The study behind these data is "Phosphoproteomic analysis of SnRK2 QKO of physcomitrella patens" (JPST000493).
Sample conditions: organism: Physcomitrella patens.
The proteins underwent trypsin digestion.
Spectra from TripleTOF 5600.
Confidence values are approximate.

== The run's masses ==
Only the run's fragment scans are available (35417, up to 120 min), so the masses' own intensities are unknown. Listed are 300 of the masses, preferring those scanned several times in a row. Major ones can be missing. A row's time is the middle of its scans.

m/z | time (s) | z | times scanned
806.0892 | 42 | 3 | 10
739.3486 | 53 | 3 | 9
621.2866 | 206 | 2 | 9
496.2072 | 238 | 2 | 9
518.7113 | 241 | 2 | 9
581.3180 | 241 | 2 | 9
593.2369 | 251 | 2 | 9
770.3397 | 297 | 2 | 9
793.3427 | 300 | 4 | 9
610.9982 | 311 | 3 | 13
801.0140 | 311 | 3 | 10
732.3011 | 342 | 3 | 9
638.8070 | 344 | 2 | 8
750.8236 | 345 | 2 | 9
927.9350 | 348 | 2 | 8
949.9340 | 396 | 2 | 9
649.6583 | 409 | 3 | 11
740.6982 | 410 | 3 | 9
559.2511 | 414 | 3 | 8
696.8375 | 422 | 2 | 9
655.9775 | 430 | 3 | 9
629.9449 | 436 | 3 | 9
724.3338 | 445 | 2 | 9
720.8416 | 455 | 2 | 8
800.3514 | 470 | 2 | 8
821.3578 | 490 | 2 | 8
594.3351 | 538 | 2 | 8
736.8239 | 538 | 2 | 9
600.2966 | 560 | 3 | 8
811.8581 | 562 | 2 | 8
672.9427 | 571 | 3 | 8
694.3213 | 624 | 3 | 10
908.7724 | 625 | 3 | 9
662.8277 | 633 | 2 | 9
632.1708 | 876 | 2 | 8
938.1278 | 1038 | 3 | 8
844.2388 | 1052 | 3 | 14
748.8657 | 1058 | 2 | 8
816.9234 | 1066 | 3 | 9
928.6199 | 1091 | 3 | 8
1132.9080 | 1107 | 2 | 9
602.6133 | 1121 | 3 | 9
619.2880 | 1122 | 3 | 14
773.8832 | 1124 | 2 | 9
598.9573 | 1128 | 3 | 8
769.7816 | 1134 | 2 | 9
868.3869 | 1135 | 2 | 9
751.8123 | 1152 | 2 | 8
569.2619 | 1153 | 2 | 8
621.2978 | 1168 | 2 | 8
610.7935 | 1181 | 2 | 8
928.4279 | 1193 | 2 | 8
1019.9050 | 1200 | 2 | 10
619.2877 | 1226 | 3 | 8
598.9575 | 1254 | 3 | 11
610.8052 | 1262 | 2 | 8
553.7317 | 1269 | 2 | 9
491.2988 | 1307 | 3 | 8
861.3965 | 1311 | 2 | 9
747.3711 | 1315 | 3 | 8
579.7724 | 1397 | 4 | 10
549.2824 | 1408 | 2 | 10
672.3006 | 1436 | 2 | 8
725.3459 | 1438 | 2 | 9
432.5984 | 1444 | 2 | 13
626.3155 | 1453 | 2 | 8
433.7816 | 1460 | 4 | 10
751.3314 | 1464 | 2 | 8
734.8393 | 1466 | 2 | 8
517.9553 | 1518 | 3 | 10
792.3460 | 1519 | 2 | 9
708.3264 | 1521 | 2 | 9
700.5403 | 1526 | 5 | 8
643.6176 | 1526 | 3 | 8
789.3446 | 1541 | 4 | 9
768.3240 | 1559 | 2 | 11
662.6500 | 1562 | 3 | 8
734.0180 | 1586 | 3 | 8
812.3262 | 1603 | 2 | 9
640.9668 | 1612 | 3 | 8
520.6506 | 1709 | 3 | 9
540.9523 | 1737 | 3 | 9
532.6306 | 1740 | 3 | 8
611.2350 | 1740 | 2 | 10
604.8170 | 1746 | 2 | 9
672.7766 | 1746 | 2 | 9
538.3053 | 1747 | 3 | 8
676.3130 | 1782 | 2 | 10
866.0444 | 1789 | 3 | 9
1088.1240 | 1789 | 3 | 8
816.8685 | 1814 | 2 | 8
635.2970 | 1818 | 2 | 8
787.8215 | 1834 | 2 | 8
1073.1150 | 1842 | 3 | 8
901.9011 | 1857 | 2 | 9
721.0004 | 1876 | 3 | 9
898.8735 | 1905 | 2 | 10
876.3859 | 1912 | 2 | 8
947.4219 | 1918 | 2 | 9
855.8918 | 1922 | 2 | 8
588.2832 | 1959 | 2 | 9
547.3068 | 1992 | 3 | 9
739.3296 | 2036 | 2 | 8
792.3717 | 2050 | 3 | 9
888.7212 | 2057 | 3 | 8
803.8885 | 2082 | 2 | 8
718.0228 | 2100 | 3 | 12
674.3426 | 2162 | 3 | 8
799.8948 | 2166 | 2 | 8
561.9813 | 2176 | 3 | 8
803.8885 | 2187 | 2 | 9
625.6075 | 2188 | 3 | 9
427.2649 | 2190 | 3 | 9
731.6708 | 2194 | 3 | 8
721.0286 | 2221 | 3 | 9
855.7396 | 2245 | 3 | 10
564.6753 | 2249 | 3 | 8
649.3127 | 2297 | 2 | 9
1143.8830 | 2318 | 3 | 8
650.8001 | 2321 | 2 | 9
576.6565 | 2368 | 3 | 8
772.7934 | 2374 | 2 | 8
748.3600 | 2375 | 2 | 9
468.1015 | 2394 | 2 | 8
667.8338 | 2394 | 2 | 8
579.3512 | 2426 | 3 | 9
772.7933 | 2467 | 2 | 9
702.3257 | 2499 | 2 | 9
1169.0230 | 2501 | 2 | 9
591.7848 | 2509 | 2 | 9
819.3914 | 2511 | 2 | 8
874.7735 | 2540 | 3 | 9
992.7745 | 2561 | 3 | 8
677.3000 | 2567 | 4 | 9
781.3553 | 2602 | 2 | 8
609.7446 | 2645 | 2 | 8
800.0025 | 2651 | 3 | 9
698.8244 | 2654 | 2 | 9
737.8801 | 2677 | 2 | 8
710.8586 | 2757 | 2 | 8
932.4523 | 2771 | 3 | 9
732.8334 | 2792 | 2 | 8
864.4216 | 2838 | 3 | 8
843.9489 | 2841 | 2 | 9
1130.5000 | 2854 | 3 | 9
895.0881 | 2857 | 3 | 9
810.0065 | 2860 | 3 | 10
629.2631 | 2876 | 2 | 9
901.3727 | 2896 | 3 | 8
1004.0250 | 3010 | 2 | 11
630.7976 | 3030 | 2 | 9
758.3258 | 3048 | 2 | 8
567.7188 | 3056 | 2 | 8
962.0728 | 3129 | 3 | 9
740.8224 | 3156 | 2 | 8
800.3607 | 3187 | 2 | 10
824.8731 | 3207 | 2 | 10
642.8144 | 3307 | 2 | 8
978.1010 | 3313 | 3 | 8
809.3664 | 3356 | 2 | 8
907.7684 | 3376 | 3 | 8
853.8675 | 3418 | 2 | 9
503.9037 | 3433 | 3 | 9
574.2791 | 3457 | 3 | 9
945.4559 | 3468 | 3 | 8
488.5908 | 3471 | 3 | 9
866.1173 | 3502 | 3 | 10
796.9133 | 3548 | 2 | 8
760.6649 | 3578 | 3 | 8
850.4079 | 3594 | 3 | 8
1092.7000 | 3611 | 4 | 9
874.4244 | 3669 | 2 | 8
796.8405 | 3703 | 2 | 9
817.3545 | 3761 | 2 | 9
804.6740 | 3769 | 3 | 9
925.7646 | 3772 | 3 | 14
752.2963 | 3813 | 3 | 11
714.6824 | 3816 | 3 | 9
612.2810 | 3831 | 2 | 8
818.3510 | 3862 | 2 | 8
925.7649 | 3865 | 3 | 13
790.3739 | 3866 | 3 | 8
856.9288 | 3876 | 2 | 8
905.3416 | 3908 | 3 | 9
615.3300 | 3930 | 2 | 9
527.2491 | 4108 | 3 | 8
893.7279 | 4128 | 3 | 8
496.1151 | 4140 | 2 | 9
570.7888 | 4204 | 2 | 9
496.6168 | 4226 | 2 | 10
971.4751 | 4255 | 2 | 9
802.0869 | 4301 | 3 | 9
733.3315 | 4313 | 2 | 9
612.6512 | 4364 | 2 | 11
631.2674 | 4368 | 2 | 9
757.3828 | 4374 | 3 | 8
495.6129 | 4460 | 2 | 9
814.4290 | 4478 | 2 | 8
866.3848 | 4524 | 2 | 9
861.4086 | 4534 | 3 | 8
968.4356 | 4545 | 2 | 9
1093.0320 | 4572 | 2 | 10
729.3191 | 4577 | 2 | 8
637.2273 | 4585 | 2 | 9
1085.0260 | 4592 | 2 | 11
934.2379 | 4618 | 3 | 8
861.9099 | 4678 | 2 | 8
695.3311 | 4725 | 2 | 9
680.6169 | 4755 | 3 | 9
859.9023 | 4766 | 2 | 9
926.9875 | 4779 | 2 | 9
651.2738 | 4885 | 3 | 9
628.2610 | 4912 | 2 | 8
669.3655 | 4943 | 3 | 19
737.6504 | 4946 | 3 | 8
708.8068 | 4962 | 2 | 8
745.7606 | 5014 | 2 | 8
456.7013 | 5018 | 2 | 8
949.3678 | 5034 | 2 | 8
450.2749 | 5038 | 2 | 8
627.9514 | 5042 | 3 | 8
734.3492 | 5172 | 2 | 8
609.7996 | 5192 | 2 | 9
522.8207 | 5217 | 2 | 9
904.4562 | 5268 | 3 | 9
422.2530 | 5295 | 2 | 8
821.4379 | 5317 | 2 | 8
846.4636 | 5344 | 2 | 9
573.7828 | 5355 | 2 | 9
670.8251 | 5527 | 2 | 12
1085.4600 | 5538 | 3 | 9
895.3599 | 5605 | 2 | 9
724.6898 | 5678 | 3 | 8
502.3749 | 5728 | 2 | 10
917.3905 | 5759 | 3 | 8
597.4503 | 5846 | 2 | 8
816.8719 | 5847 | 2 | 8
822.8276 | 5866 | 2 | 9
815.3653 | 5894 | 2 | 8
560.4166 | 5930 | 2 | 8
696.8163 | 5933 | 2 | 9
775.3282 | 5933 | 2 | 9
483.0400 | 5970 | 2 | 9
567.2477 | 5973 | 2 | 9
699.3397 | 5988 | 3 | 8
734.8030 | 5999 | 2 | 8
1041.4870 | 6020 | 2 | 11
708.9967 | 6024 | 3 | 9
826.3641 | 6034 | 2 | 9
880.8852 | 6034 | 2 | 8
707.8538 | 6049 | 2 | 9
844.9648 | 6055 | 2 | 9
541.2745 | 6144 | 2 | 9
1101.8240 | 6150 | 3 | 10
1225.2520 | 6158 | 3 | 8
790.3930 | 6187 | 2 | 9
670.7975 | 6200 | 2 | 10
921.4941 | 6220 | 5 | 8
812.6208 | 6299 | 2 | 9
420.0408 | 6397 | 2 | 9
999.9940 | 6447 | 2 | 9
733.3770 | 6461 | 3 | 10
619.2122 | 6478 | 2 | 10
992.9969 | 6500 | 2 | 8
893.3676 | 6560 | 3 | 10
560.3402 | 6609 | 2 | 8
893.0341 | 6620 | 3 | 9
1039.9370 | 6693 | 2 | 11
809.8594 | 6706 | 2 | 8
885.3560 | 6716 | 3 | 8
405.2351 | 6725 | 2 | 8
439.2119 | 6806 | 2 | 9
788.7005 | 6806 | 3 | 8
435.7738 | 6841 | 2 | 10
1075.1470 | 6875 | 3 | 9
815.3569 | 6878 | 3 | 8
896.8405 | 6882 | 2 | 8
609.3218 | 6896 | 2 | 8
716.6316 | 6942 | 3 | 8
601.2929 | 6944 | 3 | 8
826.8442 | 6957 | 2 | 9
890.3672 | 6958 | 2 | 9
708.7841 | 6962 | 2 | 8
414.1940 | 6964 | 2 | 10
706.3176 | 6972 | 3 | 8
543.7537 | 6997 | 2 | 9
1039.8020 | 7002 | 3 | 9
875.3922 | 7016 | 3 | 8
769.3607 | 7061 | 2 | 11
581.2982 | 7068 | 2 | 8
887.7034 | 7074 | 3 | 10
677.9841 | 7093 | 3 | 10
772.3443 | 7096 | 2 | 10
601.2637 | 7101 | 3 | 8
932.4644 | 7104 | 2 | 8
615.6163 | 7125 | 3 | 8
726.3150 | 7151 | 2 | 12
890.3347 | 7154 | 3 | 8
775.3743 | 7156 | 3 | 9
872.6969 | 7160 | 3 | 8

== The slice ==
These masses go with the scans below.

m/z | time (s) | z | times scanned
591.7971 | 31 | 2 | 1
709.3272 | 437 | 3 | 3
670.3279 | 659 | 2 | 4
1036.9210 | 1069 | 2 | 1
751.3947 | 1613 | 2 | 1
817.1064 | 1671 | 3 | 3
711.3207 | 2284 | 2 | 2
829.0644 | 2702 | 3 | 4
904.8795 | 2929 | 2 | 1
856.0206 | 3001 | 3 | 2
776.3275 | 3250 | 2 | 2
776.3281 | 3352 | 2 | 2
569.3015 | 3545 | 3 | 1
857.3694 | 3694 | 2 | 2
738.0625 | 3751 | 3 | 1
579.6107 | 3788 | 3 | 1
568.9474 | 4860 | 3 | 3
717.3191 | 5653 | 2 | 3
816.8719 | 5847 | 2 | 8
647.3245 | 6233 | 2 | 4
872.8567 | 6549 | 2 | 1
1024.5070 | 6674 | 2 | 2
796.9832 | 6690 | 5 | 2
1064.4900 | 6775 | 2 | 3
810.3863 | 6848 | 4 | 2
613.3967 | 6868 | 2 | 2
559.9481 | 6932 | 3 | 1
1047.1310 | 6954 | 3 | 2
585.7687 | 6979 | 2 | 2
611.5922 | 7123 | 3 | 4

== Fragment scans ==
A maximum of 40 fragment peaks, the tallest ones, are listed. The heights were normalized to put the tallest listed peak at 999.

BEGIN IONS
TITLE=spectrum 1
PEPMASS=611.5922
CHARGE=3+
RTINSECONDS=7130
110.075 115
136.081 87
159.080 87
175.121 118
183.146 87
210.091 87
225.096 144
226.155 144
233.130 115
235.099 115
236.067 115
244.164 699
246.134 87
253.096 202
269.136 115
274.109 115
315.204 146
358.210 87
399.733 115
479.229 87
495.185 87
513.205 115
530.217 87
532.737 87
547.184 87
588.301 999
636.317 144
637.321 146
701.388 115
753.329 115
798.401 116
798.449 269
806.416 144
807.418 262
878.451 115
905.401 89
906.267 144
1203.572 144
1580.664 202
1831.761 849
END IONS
Best hit: DHPYC[+305.0682]NPLSADAPK
Assignment confidence: fairly high, 85%
Not ruled out: other (very low, 15%)
Marked peaks: {"225.096": "a(2)", "226.155": "y(2)-H2O", "244.164": "y(2)", "253.096": "b(2)", "315.204": "y(3)", "513.205": "b(4)", "588.301": "y(6)", "701.388": "y(7)", "798.449": "y(8)", "1580.664": "y(12)"}

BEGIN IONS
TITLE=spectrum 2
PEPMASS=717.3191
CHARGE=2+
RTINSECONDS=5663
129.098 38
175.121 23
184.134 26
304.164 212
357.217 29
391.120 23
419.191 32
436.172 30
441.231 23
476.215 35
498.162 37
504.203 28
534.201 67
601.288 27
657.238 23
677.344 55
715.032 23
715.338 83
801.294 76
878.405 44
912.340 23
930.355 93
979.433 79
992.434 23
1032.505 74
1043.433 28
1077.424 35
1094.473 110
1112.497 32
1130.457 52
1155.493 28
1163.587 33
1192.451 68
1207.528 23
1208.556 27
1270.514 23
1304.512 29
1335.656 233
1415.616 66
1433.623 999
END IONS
Best hit: KIDTYNS[+79.9663]LDER
Assignment confidence: high, 99%
Marked peaks: {"175.121": "y(1)", "304.164": "y(2)", "357.217": "b(3)", "419.191": "y(3)", "441.231": "b(4)-NH3", "601.288": "y(5)-H3PO4", "715.338": "y(6)-H3PO4", "878.405": "y(7)-H3PO4", "979.433": "y(8)-H3PO4", "1032.505": "b(9)-H3PO4", "1077.424": "y(8)", "1094.473": "y(9)-H3PO4", "1130.457": "b(9)", "1192.451": "y(9)"}

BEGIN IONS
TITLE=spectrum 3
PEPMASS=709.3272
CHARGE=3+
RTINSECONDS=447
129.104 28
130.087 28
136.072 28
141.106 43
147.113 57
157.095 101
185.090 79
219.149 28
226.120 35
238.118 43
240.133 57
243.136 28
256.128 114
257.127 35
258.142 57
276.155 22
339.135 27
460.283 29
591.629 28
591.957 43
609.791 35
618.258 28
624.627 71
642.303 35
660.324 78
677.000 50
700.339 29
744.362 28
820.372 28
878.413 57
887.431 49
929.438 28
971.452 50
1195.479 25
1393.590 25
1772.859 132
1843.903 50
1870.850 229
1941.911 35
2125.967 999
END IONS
Best hit: SPAPTADSTERSVAS[+79.9663]EALEK
Assignment confidence: low, 40%
Not ruled out: SPAPTADSTERS[+79.9663]VASEALEK (very low, 25%); SPAPTADST[+79.9663]ERSVASEALEK (very low, 10%); SPAPT[+79.9663]ADSTERSVASEALEK (very low, 5%); other (very low, 20%)
The doubt is over which residue is modified.
Marked peaks (first sequence): {"129.104": "y(1)-H2O", "130.087": "y(1)-NH3", "147.113": "y(1)", "157.095": "a(2)", "185.090": "b(2)", "238.118": "b(3)-H2O", "256.128": "b(3)", "258.142": "y(2)-H2O", "276.155": "y(2)", "460.283": "y(4)", "700.339": "y(12)²⁺", "820.372": "b(17)-H3PO4²⁺", "971.452": "y(18)²⁺", "1772.859": "y(17)-H3PO4", "1843.903": "y(18)-H3PO4", "1870.850": "y(17)", "1941.911": "y(18)", "2125.967": "p"}

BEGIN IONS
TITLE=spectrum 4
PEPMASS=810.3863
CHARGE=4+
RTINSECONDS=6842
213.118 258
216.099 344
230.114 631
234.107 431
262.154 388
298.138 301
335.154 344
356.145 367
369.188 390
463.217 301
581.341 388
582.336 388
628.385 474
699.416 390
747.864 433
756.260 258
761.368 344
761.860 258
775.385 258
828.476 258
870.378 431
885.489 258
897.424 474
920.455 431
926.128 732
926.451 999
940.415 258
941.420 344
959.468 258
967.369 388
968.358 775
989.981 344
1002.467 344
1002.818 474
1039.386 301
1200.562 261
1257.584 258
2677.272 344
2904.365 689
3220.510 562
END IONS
Best hit: RSSLLAAEGEGEGHVDGQGKPEEATNGVQTQS
Assignment confidence: fairly high, 90%
Marked peaks: {"216.099": "y(2)-H2O", "234.107": "y(2)", "335.154": "y(3)", "356.145": "internal PEE", "463.217": "y(4)", "628.385": "b(6)", "699.416": "b(7)", "885.489": "b(9)", "897.424": "b(18)²⁺", "989.981": "b(20)²⁺", "1002.467": "b(30)³⁺", "1200.562": "b(12)", "1257.584": "b(13)", "2677.272": "b(27)", "2904.365": "b(29)"}

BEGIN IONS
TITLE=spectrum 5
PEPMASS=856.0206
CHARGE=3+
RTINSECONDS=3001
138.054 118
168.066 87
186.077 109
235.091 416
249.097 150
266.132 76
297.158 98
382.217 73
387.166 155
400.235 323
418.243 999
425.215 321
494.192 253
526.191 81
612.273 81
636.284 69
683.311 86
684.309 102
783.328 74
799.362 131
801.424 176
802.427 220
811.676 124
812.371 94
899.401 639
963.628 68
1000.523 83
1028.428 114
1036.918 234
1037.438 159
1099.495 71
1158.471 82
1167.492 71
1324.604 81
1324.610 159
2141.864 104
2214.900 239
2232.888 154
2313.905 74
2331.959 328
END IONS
Best hit: QHPC[+57.0215]LYC[+57.0215]TDENADAHFIC[+57.0215]VTD
Assignment confidence: fairly high, 90%
Marked peaks: {"235.091": "y(2)", "249.097": "b(2)-NH3", "494.192": "y(4)", "636.284": "b(5)", "799.362": "b(6)", "1028.428": "b(17)-NH3²⁺", "1036.918": "b(17)²⁺", "2214.900": "b(18)-H2O", "2232.888": "b(18)", "2313.905": "b(19)-H2O", "2331.959": "b(19)"}

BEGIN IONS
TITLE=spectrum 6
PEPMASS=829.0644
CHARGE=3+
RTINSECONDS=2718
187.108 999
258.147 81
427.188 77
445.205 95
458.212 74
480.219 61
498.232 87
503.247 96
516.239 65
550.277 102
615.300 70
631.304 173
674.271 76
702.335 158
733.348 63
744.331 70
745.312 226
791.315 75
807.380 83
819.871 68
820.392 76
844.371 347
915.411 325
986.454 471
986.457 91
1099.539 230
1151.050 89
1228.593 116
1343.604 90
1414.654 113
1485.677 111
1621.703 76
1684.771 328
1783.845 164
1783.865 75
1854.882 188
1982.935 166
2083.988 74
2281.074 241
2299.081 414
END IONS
Best hit: DRGSEEAVAAIEDAAQAVAGATGSAPA
Assignment confidence: high, 99%
Marked peaks: {"187.108": "y(2)", "258.147": "y(3)", "458.212": "b(9)²⁺", "503.247": "y(6)", "550.277": "b(11)²⁺", "631.304": "y(8)", "674.271": "b(6)", "702.335": "y(9)", "745.312": "b(7)", "807.380": "b(16)²⁺", "844.371": "b(8)", "915.411": "b(9)", "986.454": "b(10)", "1099.539": "b(11)", "1228.593": "b(12)", "1343.604": "b(13)", "1414.654": "b(14)", "1485.677": "b(15)", "1684.771": "b(17)", "1783.845": "b(18)", "1854.882": "b(19)", "1982.935": "b(21)", "2083.988": "b(22)", "2281.074": "b(25)-H2O", "2299.081": "b(25)"}

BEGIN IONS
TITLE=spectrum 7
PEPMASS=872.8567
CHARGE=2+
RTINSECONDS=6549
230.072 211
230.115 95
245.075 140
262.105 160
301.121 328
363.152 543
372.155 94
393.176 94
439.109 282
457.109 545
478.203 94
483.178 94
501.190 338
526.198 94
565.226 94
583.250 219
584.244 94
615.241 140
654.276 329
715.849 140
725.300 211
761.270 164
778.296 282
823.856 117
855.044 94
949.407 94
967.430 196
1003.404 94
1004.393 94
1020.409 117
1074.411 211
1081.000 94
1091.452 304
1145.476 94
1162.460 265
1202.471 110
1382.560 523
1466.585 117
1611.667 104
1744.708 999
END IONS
Best hit: DNAAENYNQAAGYTQD
Assignment confidence: high, 99%
Marked peaks: {"230.115": "internal TQ", "245.075": "y(2)-NH3", "262.105": "y(2)", "363.152": "y(3)", "372.155": "b(4)", "393.176": "internal YTQ", "483.178": "b(5)-H2O", "501.190": "b(5)", "565.226": "y(5)-H2O", "615.241": "b(6)", "654.276": "y(6)", "725.300": "y(7)", "761.270": "b(7)-NH3", "778.296": "b(7)", "949.407": "y(9)-H2O", "967.430": "y(9)", "1020.409": "b(9)", "1074.411": "b(10)-NH3", "1091.452": "b(10)", "1162.460": "b(11)", "1202.471": "b(12)-NH3", "1382.560": "b(13)", "1466.585": "b(14)-NH3", "1611.667": "b(15)", "1744.708": "p"}

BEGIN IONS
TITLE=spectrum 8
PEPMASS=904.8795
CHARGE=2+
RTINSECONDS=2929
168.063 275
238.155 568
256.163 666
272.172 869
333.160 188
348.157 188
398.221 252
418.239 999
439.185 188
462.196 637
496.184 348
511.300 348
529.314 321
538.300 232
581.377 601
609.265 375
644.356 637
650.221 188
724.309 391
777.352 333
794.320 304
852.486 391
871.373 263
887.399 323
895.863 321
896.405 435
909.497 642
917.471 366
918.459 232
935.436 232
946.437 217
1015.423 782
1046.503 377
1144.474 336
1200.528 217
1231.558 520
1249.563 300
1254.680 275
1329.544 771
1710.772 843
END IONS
Best hit: SSASFGQEGSFDLGS[+79.9663]PR
Assignment confidence: high, 99%
Marked peaks: {"272.172": "y(2)", "398.221": "y(4)-H3PO4", "462.196": "b(5)-H2O", "496.184": "y(4)", "511.300": "y(5)-H3PO4", "609.265": "y(5)", "724.309": "y(6)", "794.320": "b(8)", "871.373": "y(7)", "895.863": "p-H2O²⁺", "1015.423": "y(9)", "1046.503": "y(10)-H3PO4", "1144.474": "y(10)", "1231.558": "y(12)-H3PO4", "1329.544": "y(12)"}

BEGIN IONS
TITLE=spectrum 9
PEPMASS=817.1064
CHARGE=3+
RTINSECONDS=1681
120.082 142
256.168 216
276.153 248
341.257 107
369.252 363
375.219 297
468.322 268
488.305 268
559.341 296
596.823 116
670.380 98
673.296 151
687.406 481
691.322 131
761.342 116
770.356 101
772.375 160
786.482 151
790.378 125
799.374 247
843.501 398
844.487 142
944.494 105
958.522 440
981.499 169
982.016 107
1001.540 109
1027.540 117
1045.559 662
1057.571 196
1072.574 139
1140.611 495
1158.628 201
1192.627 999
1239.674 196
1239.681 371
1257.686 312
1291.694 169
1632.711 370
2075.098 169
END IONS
Best hit: VGVLVGTGM[+15.9949]GGLTVFSDGVQALVEK
Assignment confidence: high, 99%
Marked peaks: {"120.082": "Imm-F", "256.168": "b(3)", "276.153": "y(2)", "341.257": "a(4)", "369.252": "b(4)", "375.219": "y(3)", "468.322": "b(5)", "488.305": "y(4)", "559.341": "y(5)", "596.823": "y(11)²⁺", "670.380": "y(6)-NH3", "687.406": "y(6)", "786.482": "y(7)", "843.501": "y(8)", "944.494": "b(11)", "958.522": "y(9)", "1027.540": "y(10)-H2O", "1045.559": "y(10)", "1057.571": "b(12)", "1140.611": "b(13)-H2O", "1158.628": "b(13)", "1192.627": "y(11)", "1239.674": "b(14)-H2O", "1257.686": "b(14)", "1291.694": "y(12)", "2075.098": "b(22)"}

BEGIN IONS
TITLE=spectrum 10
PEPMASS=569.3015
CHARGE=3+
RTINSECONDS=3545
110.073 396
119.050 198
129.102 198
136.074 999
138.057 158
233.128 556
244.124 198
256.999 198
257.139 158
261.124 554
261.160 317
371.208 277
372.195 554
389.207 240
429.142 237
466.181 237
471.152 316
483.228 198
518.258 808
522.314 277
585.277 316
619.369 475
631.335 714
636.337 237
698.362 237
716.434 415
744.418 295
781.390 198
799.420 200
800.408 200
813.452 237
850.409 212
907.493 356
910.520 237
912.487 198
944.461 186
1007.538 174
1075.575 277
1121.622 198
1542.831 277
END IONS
Best hit: YGINHITYLIEQNK
Assignment confidence: high, 99%
Marked peaks: {"110.073": "Imm-H", "129.102": "y(1)-H2O", "136.074": "Imm-Y", "244.124": "y(2)-NH3", "261.160": "y(2)", "372.195": "y(3)-NH3", "389.207": "y(3)", "518.258": "y(4)", "585.277": "b(5)", "631.335": "y(5)", "698.362": "b(6)", "744.418": "y(6)", "781.390": "b(7)-H2O", "799.420": "b(7)", "907.493": "y(7)", "944.461": "b(8)-H2O", "1075.575": "b(9)", "1121.622": "y(9)", "1542.831": "y(13)"}

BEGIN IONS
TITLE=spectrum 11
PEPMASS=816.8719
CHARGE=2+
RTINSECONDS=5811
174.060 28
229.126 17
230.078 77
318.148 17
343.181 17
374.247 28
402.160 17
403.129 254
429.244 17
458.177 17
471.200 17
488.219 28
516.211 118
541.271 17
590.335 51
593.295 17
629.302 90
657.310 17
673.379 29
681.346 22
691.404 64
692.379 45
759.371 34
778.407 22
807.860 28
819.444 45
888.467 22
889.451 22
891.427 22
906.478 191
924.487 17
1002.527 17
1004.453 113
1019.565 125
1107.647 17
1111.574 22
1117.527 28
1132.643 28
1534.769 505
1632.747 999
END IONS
Best hit: [+42.0106]-MNDLLSQTFS[+79.9663]ARK
Assignment confidence: medium, 80%
Not ruled out: [+42.0106]-MNDLLSQT[+79.9663]FSARK (very low, 5%)
The doubt is over which residue is modified.
Marked peaks (first sequence): {"174.060": "b(1)", "374.247": "y(3)", "403.129": "b(3)", "488.219": "a(4)", "516.211": "b(4)", "590.335": "y(5)-H3PO4", "629.302": "b(5)", "807.860": "p-H2O²⁺", "819.444": "y(7)-H3PO4", "906.478": "y(8)-H3PO4", "1004.453": "y(8)", "1019.565": "y(9)-H3PO4", "1117.527": "y(9)", "1132.643": "y(10)-H3PO4", "1632.747": "p"}

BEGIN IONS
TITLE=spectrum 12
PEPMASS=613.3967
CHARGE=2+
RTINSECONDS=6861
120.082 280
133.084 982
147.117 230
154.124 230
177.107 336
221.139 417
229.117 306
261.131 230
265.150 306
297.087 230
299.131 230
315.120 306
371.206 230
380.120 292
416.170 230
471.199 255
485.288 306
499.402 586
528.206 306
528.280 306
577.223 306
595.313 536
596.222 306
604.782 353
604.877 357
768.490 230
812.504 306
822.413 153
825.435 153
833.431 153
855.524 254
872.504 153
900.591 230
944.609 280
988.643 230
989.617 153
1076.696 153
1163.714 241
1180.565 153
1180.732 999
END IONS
Best hit: none found

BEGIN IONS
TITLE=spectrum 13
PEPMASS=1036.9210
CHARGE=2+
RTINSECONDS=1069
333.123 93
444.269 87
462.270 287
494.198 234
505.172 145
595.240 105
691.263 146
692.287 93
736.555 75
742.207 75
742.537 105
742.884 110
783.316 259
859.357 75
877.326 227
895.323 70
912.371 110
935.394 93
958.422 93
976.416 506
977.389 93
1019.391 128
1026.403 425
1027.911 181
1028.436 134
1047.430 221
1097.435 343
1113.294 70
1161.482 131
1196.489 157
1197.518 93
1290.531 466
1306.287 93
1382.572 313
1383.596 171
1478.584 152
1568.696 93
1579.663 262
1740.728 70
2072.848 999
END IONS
Best hit: GQM[+15.9949]GDSVGEVANESTTC[+57.0215]SDL
Assignment confidence: high, 99%
Marked peaks: {"333.123": "b(3)", "494.198": "y(4)", "505.172": "b(5)", "595.240": "y(5)", "691.263": "b(7)", "783.316": "y(7)", "877.326": "b(9)", "912.371": "y(8)", "976.416": "b(10)", "1026.403": "y(9)", "1027.911": "p-H2O²⁺", "1047.430": "b(11)", "1097.435": "y(10)", "1161.482": "b(12)", "1196.489": "y(11)", "1290.531": "b(13)", "1382.572": "y(13)", "1478.584": "b(15)", "1568.696": "y(15)", "1579.663": "b(16)", "1740.728": "y(17)", "2072.848": "p"}

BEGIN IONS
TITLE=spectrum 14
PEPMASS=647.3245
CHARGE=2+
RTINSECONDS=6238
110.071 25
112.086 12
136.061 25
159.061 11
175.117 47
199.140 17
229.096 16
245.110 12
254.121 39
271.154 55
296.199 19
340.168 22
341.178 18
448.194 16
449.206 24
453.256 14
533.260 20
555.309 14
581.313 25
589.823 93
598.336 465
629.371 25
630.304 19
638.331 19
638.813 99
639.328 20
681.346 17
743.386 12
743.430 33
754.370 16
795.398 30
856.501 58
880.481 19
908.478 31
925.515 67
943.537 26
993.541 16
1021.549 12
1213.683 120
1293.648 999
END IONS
Best hit: NRS[+79.9663]LNNNLLR
Assignment confidence: high, 99%
Marked peaks: {"112.086": "Imm-R-NH3", "175.117": "y(1)", "254.121": "b(2)-NH3", "271.154": "b(2)", "340.168": "b(3)-H3PO4", "341.178": "b(6)-H3PO4²⁺", "453.256": "b(4)-H3PO4", "598.336": "p-H3PO4²⁺", "629.371": "y(5)", "638.331": "p-H2O²⁺", "638.813": "p-NH3²⁺", "681.346": "b(6)-H3PO4", "743.430": "y(6)", "795.398": "b(7)-H3PO4", "856.501": "y(7)", "908.478": "b(8)-H3PO4", "925.515": "y(8)-H3PO4", "1021.549": "b(9)-H3PO4", "1293.648": "p"}

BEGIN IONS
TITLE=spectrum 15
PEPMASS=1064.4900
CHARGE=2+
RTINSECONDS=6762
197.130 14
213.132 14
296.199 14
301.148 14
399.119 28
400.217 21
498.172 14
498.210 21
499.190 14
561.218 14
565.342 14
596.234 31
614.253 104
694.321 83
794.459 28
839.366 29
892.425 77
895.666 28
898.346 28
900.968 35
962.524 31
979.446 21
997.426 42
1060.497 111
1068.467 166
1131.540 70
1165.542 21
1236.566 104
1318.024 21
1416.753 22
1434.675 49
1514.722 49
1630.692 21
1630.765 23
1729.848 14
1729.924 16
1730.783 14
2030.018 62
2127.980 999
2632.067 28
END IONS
Best hit: NSSHSTPQSAAPAPTPVVAAS[+79.9663]A
Assignment confidence: fairly high, 90%
Marked peaks: {"197.130": "internal PV", "296.199": "internal PVV", "301.148": "y(4)-H3PO4", "400.217": "y(5)-H3PO4", "596.234": "b(6)-H2O", "614.253": "b(6)", "694.321": "y(7)", "839.366": "b(8)", "892.425": "y(9)", "962.524": "y(11)-H3PO4", "997.426": "b(10)", "1060.497": "y(11)", "1068.467": "b(11)", "1131.540": "y(12)", "1165.542": "b(12)", "1236.566": "b(13)", "1416.753": "y(16)-H3PO4", "1434.675": "b(15)", "1514.722": "y(16)", "1630.765": "b(17)", "1729.848": "b(18)", "2127.980": "p"}

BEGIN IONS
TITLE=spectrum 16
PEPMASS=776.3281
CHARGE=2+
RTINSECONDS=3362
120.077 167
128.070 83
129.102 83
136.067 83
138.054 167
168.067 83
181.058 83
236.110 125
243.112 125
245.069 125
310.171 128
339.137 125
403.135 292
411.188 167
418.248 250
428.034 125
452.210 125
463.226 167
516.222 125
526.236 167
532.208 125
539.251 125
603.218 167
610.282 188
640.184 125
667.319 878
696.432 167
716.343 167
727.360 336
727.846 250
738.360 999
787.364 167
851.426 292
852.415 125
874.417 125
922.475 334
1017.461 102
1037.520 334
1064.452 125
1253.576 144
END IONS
Best hit: SLS[+79.9663]M[+15.9949]DALAGFNSSR
Assignment confidence: low, 50%
Not ruled out: S[+79.9663]LSM[+15.9949]DALAGFNSSR (low, 45%)
The doubt is over which residue is modified.
Marked peaks (first sequence): {"463.226": "y(4)", "532.208": "b(5)-H3PO4", "667.319": "y(6)", "738.360": "y(7)", "787.364": "b(8)-H3PO4", "851.426": "y(8)", "922.475": "y(9)", "1037.520": "y(10)", "1253.576": "y(12)-H3PO4"}

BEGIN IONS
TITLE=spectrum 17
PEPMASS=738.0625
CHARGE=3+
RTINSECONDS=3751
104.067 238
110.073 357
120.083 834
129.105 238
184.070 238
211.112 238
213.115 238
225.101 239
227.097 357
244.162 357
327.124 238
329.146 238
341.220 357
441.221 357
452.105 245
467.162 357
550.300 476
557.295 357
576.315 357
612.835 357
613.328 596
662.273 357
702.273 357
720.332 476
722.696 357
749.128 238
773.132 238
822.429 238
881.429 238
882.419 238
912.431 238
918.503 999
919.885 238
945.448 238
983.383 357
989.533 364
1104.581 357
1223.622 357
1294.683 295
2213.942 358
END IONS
Best hit: PIYNHVTGLLDAPETIHPPK
Assignment confidence: fairly high, 85%
Not ruled out: other (very low, 15%)
Marked peaks: {"110.073": "Imm-H", "244.162": "y(2)", "341.220": "y(3)", "918.503": "y(8)", "989.533": "y(9)", "1104.581": "y(10)", "1223.622": "b(11)", "1294.683": "b(12)"}

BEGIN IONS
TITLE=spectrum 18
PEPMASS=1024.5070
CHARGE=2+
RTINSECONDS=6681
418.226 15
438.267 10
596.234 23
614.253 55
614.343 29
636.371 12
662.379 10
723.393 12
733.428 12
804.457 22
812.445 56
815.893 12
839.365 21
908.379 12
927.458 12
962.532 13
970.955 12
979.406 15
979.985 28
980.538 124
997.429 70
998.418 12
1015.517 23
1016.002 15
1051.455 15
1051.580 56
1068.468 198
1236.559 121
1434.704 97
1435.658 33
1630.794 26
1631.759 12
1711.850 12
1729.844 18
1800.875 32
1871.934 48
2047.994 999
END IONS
Against scan 15, this peptide measures about 79.97 Da lighter. Recurring here: that scan's b(6), b(8), b(10), b(11), b(13), b(17) and b(18). Shifted by that mass: scan 15's y(7) to 614.343, y(9) to 812.445, y(11) to 980.538, y(12) to 1051.580.
Best hit: NSSHSTPQSAAPAPTPVVAASA
Assignment confidence: high, 99%
Marked peaks: {"418.226": "y(5)", "438.267": "internal PVVAA", "596.234": "b(6)-H2O", "614.253": "b(6)", "614.343": "y(7)", "812.445": "y(9)", "815.893": "b(17)²⁺", "839.365": "b(8)", "908.379": "b(9)-H2O", "927.458": "b(20)-H2O²⁺", "962.532": "y(11)-H2O", "979.406": "b(10)-H2O", "979.985": "b(21)²⁺", "980.538": "y(11)", "997.429": "b(10)", "1015.517": "p-H2O²⁺", "1016.002": "p-NH3²⁺", "1051.455": "b(11)-NH3", "1051.580": "y(12)", "1068.468": "b(11)", "1236.559": "b(13)", "1630.794": "b(17)", "1711.850": "b(18)-H2O", "1729.844": "b(18)", "1800.875": "b(19)", "1871.934": "b(20)", "2047.994": "p"}

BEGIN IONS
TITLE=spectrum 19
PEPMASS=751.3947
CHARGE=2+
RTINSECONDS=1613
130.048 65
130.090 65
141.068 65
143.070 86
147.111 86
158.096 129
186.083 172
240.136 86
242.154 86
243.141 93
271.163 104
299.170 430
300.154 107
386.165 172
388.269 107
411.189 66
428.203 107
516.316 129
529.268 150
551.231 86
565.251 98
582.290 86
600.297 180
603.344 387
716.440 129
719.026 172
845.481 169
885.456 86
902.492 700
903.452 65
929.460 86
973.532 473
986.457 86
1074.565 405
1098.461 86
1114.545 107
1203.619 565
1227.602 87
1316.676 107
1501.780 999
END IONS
Best hit: NAIETAGELSQIQK
Assignment confidence: high, 99%
Marked peaks: {"147.111": "y(1)", "299.170": "b(3)", "300.154": "internal GEL", "411.189": "b(4)-NH3", "516.316": "y(4)", "529.268": "b(5)", "582.290": "b(6)-H2O", "600.297": "b(6)", "603.344": "y(5)", "716.440": "y(6)", "845.481": "y(7)", "885.456": "y(8)-NH3", "902.492": "y(8)", "973.532": "y(9)", "1074.565": "y(10)", "1114.545": "b(11)", "1203.619": "y(11)", "1227.602": "b(12)", "1501.780": "p"}

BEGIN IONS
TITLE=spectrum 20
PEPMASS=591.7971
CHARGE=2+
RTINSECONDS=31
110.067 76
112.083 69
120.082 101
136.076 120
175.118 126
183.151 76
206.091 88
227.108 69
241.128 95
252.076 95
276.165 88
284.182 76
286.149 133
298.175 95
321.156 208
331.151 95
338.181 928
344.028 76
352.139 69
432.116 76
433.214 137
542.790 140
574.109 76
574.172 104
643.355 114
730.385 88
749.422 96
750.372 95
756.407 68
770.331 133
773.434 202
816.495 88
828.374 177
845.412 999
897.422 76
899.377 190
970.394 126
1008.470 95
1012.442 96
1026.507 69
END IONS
Best hit: REFPLSDYR
Assignment confidence: high, 99%
Marked peaks: {"120.082": "Imm-F", "136.076": "Imm-Y", "175.118": "y(1)", "286.149": "b(2)", "298.175": "internal PLS", "321.156": "y(2)-NH3", "338.181": "y(2)", "433.214": "b(3)", "643.355": "b(5)", "730.385": "b(6)", "750.372": "y(6)", "828.374": "b(7)-NH3", "845.412": "b(7)", "1008.470": "b(8)"}

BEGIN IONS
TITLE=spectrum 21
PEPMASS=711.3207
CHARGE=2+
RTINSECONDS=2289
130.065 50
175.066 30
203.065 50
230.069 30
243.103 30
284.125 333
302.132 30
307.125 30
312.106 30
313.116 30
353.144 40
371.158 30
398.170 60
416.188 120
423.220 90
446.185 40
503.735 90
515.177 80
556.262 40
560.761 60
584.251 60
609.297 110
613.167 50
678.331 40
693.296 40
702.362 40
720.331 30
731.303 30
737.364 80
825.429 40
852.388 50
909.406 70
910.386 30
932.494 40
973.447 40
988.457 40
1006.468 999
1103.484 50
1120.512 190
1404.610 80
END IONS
Best hit: DSVNPGDQWFEK
Assignment confidence: high, 99%
Marked peaks: {"203.065": "b(2)", "284.125": "b(3)-H2O", "302.132": "b(3)", "398.170": "b(4)-H2O", "423.220": "y(3)", "503.735": "y(8)²⁺", "560.761": "y(9)²⁺", "609.297": "y(4)", "720.331": "y(5)-NH3", "737.364": "y(5)", "852.388": "y(6)", "909.406": "y(7)", "988.457": "y(8)-H2O", "1006.468": "y(8)", "1103.484": "y(9)-NH3", "1120.512": "y(9)"}

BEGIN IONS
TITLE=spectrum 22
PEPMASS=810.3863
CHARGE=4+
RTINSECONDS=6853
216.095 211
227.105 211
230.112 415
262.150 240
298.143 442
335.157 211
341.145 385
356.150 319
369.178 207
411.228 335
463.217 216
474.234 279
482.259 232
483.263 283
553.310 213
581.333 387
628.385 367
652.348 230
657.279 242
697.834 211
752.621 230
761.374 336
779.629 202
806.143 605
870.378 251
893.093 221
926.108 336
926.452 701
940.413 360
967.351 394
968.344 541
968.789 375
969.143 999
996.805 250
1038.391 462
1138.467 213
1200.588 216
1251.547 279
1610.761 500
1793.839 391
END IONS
Same precursor as scan 4 and at about the same time. Recurring here: that scan's b(6), b(12), y(3) and y(4).
Best hit: RSSLLAAEGEGEGHVDGQGKPEEATNGVQTQS
Assignment confidence: low, 60%
Not ruled out: other (low, 40%)
Marked peaks: {"216.095": "y(2)-H2O", "335.157": "y(3)", "463.217": "y(4)", "628.385": "b(6)", "697.834": "b(14)²⁺", "806.143": "p-NH3⁴⁺", "893.093": "b(27)³⁺", "926.108": "b(28)³⁺", "968.789": "b(29)³⁺", "1200.588": "b(12)", "1793.839": "b(18)"}

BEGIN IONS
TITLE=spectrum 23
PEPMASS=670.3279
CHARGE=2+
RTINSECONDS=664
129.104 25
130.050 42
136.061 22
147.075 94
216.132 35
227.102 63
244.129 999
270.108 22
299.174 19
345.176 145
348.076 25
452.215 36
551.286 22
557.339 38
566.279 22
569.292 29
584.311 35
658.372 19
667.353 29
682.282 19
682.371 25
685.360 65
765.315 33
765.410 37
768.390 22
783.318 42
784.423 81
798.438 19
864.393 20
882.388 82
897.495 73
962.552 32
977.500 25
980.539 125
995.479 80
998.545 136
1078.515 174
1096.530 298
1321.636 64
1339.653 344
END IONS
Best hit: SKS[+79.9663]IDATVLTPQ
Assignment confidence: fairly high, 95%
Marked peaks: {"130.050": "y(1)-NH3", "147.075": "y(1)", "216.132": "b(2)", "227.102": "y(2)-NH3", "244.129": "y(2)", "345.176": "y(3)", "557.339": "y(5)", "584.311": "b(6)-H3PO4", "658.372": "y(6)", "682.282": "b(6)", "685.360": "b(7)-H3PO4", "765.315": "b(7)-H2O", "783.318": "b(7)", "784.423": "b(8)-H3PO4", "864.393": "b(8)-H2O", "882.388": "b(8)", "897.495": "b(9)-H3PO4", "995.479": "b(9)", "998.545": "b(10)-H3PO4", "1078.515": "b(10)-H2O", "1096.530": "b(10)", "1339.653": "p"}

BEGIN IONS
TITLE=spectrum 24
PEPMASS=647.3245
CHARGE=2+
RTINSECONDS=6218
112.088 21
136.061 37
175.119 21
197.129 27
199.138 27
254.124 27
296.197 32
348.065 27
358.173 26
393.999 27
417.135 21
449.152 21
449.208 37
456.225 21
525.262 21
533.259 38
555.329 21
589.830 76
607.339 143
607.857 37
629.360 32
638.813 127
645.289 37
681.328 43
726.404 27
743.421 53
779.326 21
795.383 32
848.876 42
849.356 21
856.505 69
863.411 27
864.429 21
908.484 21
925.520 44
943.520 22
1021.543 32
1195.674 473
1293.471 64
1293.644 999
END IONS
The same precursor as scan 14 and at about the same time. The peaks in common include that scan's y(1), y(6) and y(7).
Best hit: NRS[+79.9663]LNNNLLR
Assignment confidence: high, 99%
Marked peaks: {"112.088": "Imm-R-NH3", "175.119": "y(1)", "254.124": "b(2)-NH3", "638.813": "p-NH3²⁺", "726.404": "y(6)-NH3", "743.421": "y(6)", "779.326": "b(6)", "795.383": "b(7)-H3PO4", "856.505": "y(7)", "908.484": "b(8)-H3PO4", "925.520": "y(8)-H3PO4", "1293.644": "p"}

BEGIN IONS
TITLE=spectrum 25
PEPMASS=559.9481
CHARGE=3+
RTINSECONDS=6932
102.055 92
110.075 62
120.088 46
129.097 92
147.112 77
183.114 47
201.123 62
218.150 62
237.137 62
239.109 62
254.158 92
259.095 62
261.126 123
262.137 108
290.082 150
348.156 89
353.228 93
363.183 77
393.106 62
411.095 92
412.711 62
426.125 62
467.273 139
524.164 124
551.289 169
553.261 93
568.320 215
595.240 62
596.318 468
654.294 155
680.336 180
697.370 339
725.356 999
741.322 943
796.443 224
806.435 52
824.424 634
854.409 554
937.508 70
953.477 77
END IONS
Best hit: IS[+79.9663]ILAFEVANT[+79.9663]IVK
Assignment confidence: fairly high, 90%
Marked peaks: {"102.055": "Imm-E", "147.112": "y(1)", "183.114": "b(2)-H3PO4", "348.156": "internal AFE", "363.183": "y(6)²⁺", "412.711": "y(7)²⁺", "697.370": "a(6)", "725.356": "b(6)", "824.424": "y(7)", "854.409": "b(7)", "953.477": "b(8)"}

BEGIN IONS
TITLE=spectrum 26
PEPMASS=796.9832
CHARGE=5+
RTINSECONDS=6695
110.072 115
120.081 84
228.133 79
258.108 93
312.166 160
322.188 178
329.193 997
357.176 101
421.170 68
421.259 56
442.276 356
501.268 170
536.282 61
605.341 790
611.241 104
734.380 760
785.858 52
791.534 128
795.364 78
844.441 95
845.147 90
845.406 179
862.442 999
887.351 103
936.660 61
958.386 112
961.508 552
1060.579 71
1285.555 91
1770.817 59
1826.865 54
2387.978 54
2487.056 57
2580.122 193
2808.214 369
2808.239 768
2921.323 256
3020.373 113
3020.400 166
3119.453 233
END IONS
Best hit: IAHVDGSDHVNGSAYGNGVAHFDGSDIDIVVQEYIPGR
Assignment confidence: fairly high, 90%
Marked peaks: {"110.072": "Imm-H", "120.081": "Imm-F", "228.133": "internal VQ", "258.108": "internal QE", "312.166": "y(3)-NH3", "322.188": "b(3)", "329.193": "y(3)", "357.176": "internal VQE", "421.170": "internal QEY", "421.259": "b(4)", "442.276": "y(4)", "536.282": "b(5)", "605.341": "y(5)", "734.380": "y(6)", "795.364": "b(8)", "844.441": "y(7)-H2O", "845.406": "y(7)-NH3", "862.442": "y(7)", "961.508": "y(8)", "1060.579": "y(9)", "1826.865": "b(35)²⁺", "2580.122": "b(26)", "2808.214": "b(28)", "2921.323": "b(29)", "3020.373": "b(30)", "3119.453": "b(31)"}

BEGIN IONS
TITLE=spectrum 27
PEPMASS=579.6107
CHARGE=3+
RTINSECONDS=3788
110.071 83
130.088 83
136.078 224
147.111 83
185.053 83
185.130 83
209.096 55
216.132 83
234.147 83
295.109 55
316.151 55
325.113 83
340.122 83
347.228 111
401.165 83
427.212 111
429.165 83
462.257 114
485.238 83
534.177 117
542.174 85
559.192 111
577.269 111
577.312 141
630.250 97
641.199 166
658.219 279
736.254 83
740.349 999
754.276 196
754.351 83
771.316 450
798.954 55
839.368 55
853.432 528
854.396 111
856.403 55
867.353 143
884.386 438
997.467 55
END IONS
Best hit: DNGM[+15.9949]H[+15.9949]ALIIYDDLSK
Assignment confidence: medium, 70%
Not ruled out: other (very low, 30%)
Marked peaks: {"110.071": "Imm-H", "130.088": "y(1)-NH3", "136.078": "Imm-Y", "147.111": "y(1)", "185.130": "internal AL", "216.132": "y(2)-H2O", "234.147": "y(2)", "316.151": "internal DLS", "347.228": "y(3)", "427.212": "y(7)²⁺", "462.257": "y(4)", "641.199": "b(6)-NH3", "658.219": "b(6)", "740.349": "y(6)", "754.276": "b(7)-NH3", "771.316": "b(7)", "853.432": "y(7)", "867.353": "b(8)-NH3", "884.386": "b(8)", "997.467": "b(9)"}

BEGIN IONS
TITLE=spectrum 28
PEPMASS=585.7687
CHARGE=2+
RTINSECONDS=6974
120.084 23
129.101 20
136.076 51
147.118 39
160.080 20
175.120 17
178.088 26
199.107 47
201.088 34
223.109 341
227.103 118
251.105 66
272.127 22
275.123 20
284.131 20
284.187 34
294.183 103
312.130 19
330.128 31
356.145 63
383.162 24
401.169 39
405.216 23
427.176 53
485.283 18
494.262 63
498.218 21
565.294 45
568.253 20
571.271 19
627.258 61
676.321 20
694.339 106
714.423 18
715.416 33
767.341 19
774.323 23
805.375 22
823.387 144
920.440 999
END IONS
Best hit: SYPEEAAEFK
Assignment confidence: high, 99%
Marked peaks: {"136.076": "Imm-Y", "199.107": "internal PE-CO", "201.088": "internal EA", "223.109": "a(2)", "227.103": "internal PE", "251.105": "b(2)", "272.127": "internal EAA", "294.183": "y(2)", "356.145": "internal PEE", "401.169": "internal EEAA", "405.216": "y(3)-H2O", "494.262": "y(4)", "498.218": "internal PEEAA", "565.294": "y(5)", "694.339": "y(6)", "805.375": "y(7)-H2O", "823.387": "y(7)", "920.440": "y(8)"}

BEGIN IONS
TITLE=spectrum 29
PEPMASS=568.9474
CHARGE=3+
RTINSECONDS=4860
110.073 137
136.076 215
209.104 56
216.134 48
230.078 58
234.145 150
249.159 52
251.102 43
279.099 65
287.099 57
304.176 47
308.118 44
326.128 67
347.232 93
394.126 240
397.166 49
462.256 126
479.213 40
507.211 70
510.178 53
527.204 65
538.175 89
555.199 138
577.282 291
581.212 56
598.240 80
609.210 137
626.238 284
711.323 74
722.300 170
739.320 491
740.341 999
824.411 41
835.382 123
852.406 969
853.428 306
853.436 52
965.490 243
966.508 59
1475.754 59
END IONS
Best hit: DNGMHALIIYDDLSK
Assignment confidence: high, 98%
Marked peaks: {"110.073": "Imm-H", "136.076": "Imm-Y", "209.104": "internal HA", "216.134": "y(2)-H2O", "230.078": "b(2)", "234.145": "y(2)", "251.102": "internal YD-CO", "279.099": "internal YD", "287.099": "b(3)", "326.128": "internal GMH", "347.232": "y(3)", "394.126": "internal YDD", "397.166": "internal GMHA", "462.256": "y(4)", "507.211": "internal IYDD", "527.204": "a(5)", "538.175": "b(5)-NH3", "555.199": "b(5)", "577.282": "y(5)", "598.240": "a(6)", "609.210": "b(6)-NH3", "626.238": "b(6)", "711.323": "a(7)", "722.300": "b(7)-NH3", "739.320": "b(7)", "740.341": "y(6)", "824.411": "a(8)", "835.382": "b(8)-NH3", "852.406": "b(8)", "853.428": "y(7)", "965.490": "b(9)", "966.508": "y(8)", "1475.754": "y(13)"}

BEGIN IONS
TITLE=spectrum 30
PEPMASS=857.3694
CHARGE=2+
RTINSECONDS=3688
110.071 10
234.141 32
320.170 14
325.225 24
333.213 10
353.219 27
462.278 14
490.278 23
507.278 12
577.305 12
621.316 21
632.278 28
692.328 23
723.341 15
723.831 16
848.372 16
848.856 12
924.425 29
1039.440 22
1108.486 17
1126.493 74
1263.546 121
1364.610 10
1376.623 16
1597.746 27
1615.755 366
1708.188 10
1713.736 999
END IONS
Best hit: AVS[+79.9663]IHSDSSENSSVSK
Assignment confidence: high, 99%
Marked peaks: {"110.071": "Imm-H", "234.141": "y(2)", "333.213": "y(3)", "353.219": "b(4)-H3PO4", "490.278": "b(5)-H3PO4", "507.278": "y(5)", "577.305": "b(6)-H3PO4", "621.316": "y(6)", "632.278": "y(12)²⁺", "692.328": "b(7)-H3PO4", "723.341": "y(14)-H3PO4²⁺", "848.372": "p-H2O²⁺", "848.856": "p-NH3²⁺", "924.425": "y(9)", "1039.440": "y(10)", "1108.486": "y(11)-H2O", "1126.493": "y(11)", "1263.546": "y(12)", "1376.623": "y(13)", "1713.736": "p"}

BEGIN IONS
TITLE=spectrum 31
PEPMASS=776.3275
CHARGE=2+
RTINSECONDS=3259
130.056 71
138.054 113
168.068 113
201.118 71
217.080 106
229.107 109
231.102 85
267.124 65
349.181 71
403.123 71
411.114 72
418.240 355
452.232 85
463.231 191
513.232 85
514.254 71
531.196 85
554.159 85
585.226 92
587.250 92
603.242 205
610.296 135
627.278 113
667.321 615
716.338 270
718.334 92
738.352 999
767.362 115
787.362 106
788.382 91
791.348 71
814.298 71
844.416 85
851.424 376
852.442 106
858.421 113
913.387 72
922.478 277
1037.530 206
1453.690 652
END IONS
Best hit: SLS[+79.9663]M[+15.9949]DALAGFNSSR
Assignment confidence: medium, 65%
Not ruled out: S[+79.9663]LSM[+15.9949]DALAGFNSSR (very low, 35%)
The doubt is over which residue is modified.
Marked peaks (first sequence): {"349.181": "y(3)", "463.231": "y(4)", "603.242": "b(6)-H3PO4", "610.296": "y(5)", "627.278": "y(12)-H3PO4²⁺", "667.321": "y(6)", "716.338": "b(7)-H3PO4", "738.352": "y(7)", "787.362": "b(8)-H3PO4", "814.298": "b(7)", "851.424": "y(8)", "922.478": "y(9)"}

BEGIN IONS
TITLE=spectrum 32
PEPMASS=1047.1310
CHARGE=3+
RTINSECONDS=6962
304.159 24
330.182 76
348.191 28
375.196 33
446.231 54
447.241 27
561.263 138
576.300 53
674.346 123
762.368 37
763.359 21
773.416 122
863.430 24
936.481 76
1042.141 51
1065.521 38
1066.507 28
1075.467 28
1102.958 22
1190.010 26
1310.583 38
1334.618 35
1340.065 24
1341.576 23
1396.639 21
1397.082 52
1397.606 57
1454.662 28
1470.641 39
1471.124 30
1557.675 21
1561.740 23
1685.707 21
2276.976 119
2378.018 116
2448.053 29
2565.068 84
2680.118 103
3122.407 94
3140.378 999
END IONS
Best hit: unassigned

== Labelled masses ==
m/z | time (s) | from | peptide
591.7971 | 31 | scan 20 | REFPLSDYR
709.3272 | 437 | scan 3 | SPAPTADSTERSVAS[+79.9663]EALEK (site uncertain)
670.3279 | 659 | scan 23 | SKS[+79.9663]IDATVLTPQ
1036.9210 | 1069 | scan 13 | GQM[+15.9949]GDSVGEVANESTTC[+57.0215]SDL
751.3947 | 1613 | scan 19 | NAIETAGELSQIQK
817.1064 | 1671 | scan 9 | VGVLVGTGM[+15.9949]GGLTVFSDGVQALVEK
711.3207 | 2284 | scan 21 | DSVNPGDQWFEK
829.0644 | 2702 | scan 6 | DRGSEEAVAAIEDAAQAVAGATGSAPA
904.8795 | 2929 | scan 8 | SSASFGQEGSFDLGS[+79.9663]PR
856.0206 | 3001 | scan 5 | QHPC[+57.0215]LYC[+57.0215]TDENADAHFIC[+57.0215]VTD
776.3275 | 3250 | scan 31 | SLS[+79.9663]M[+15.9949]DALAGFNSSR (site uncertain)
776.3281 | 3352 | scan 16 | SLS[+79.9663]M[+15.9949]DALAGFNSSR (site uncertain)
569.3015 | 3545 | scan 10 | YGINHITYLIEQNK
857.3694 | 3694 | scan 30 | AVS[+79.9663]IHSDSSENSSVSK
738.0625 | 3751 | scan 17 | PIYNHVTGLLDAPETIHPPK
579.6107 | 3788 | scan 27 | DNGM[+15.9949]H[+15.9949]ALIIYDDLSK (uncertain)
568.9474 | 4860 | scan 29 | DNGMHALIIYDDLSK
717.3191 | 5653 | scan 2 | KIDTYNS[+79.9663]LDER
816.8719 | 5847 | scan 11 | [+42.0106]-MNDLLSQTFS[+79.9663]ARK (site uncertain)
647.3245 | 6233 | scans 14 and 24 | NRS[+79.9663]LNNNLLR
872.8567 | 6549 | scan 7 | DNAAENYNQAAGYTQD
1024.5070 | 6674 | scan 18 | NSSHSTPQSAAPAPTPVVAASA
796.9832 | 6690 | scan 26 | IAHVDGSDHVNGSAYGNGVAHFDGSDIDIVVQEYIPGR
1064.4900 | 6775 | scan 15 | NSSHSTPQSAAPAPTPVVAAS[+79.9663]A
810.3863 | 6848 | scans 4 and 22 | RSSLLAAEGEGEGHVDGQGKPEEATNGVQTQS
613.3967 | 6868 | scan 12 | unknown
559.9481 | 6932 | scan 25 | IS[+79.9663]ILAFEVANT[+79.9663]IVK
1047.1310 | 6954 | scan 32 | unknown
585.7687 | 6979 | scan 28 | SYPEEAAEFK
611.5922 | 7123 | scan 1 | DHPYC[+305.0682]NPLSADAPK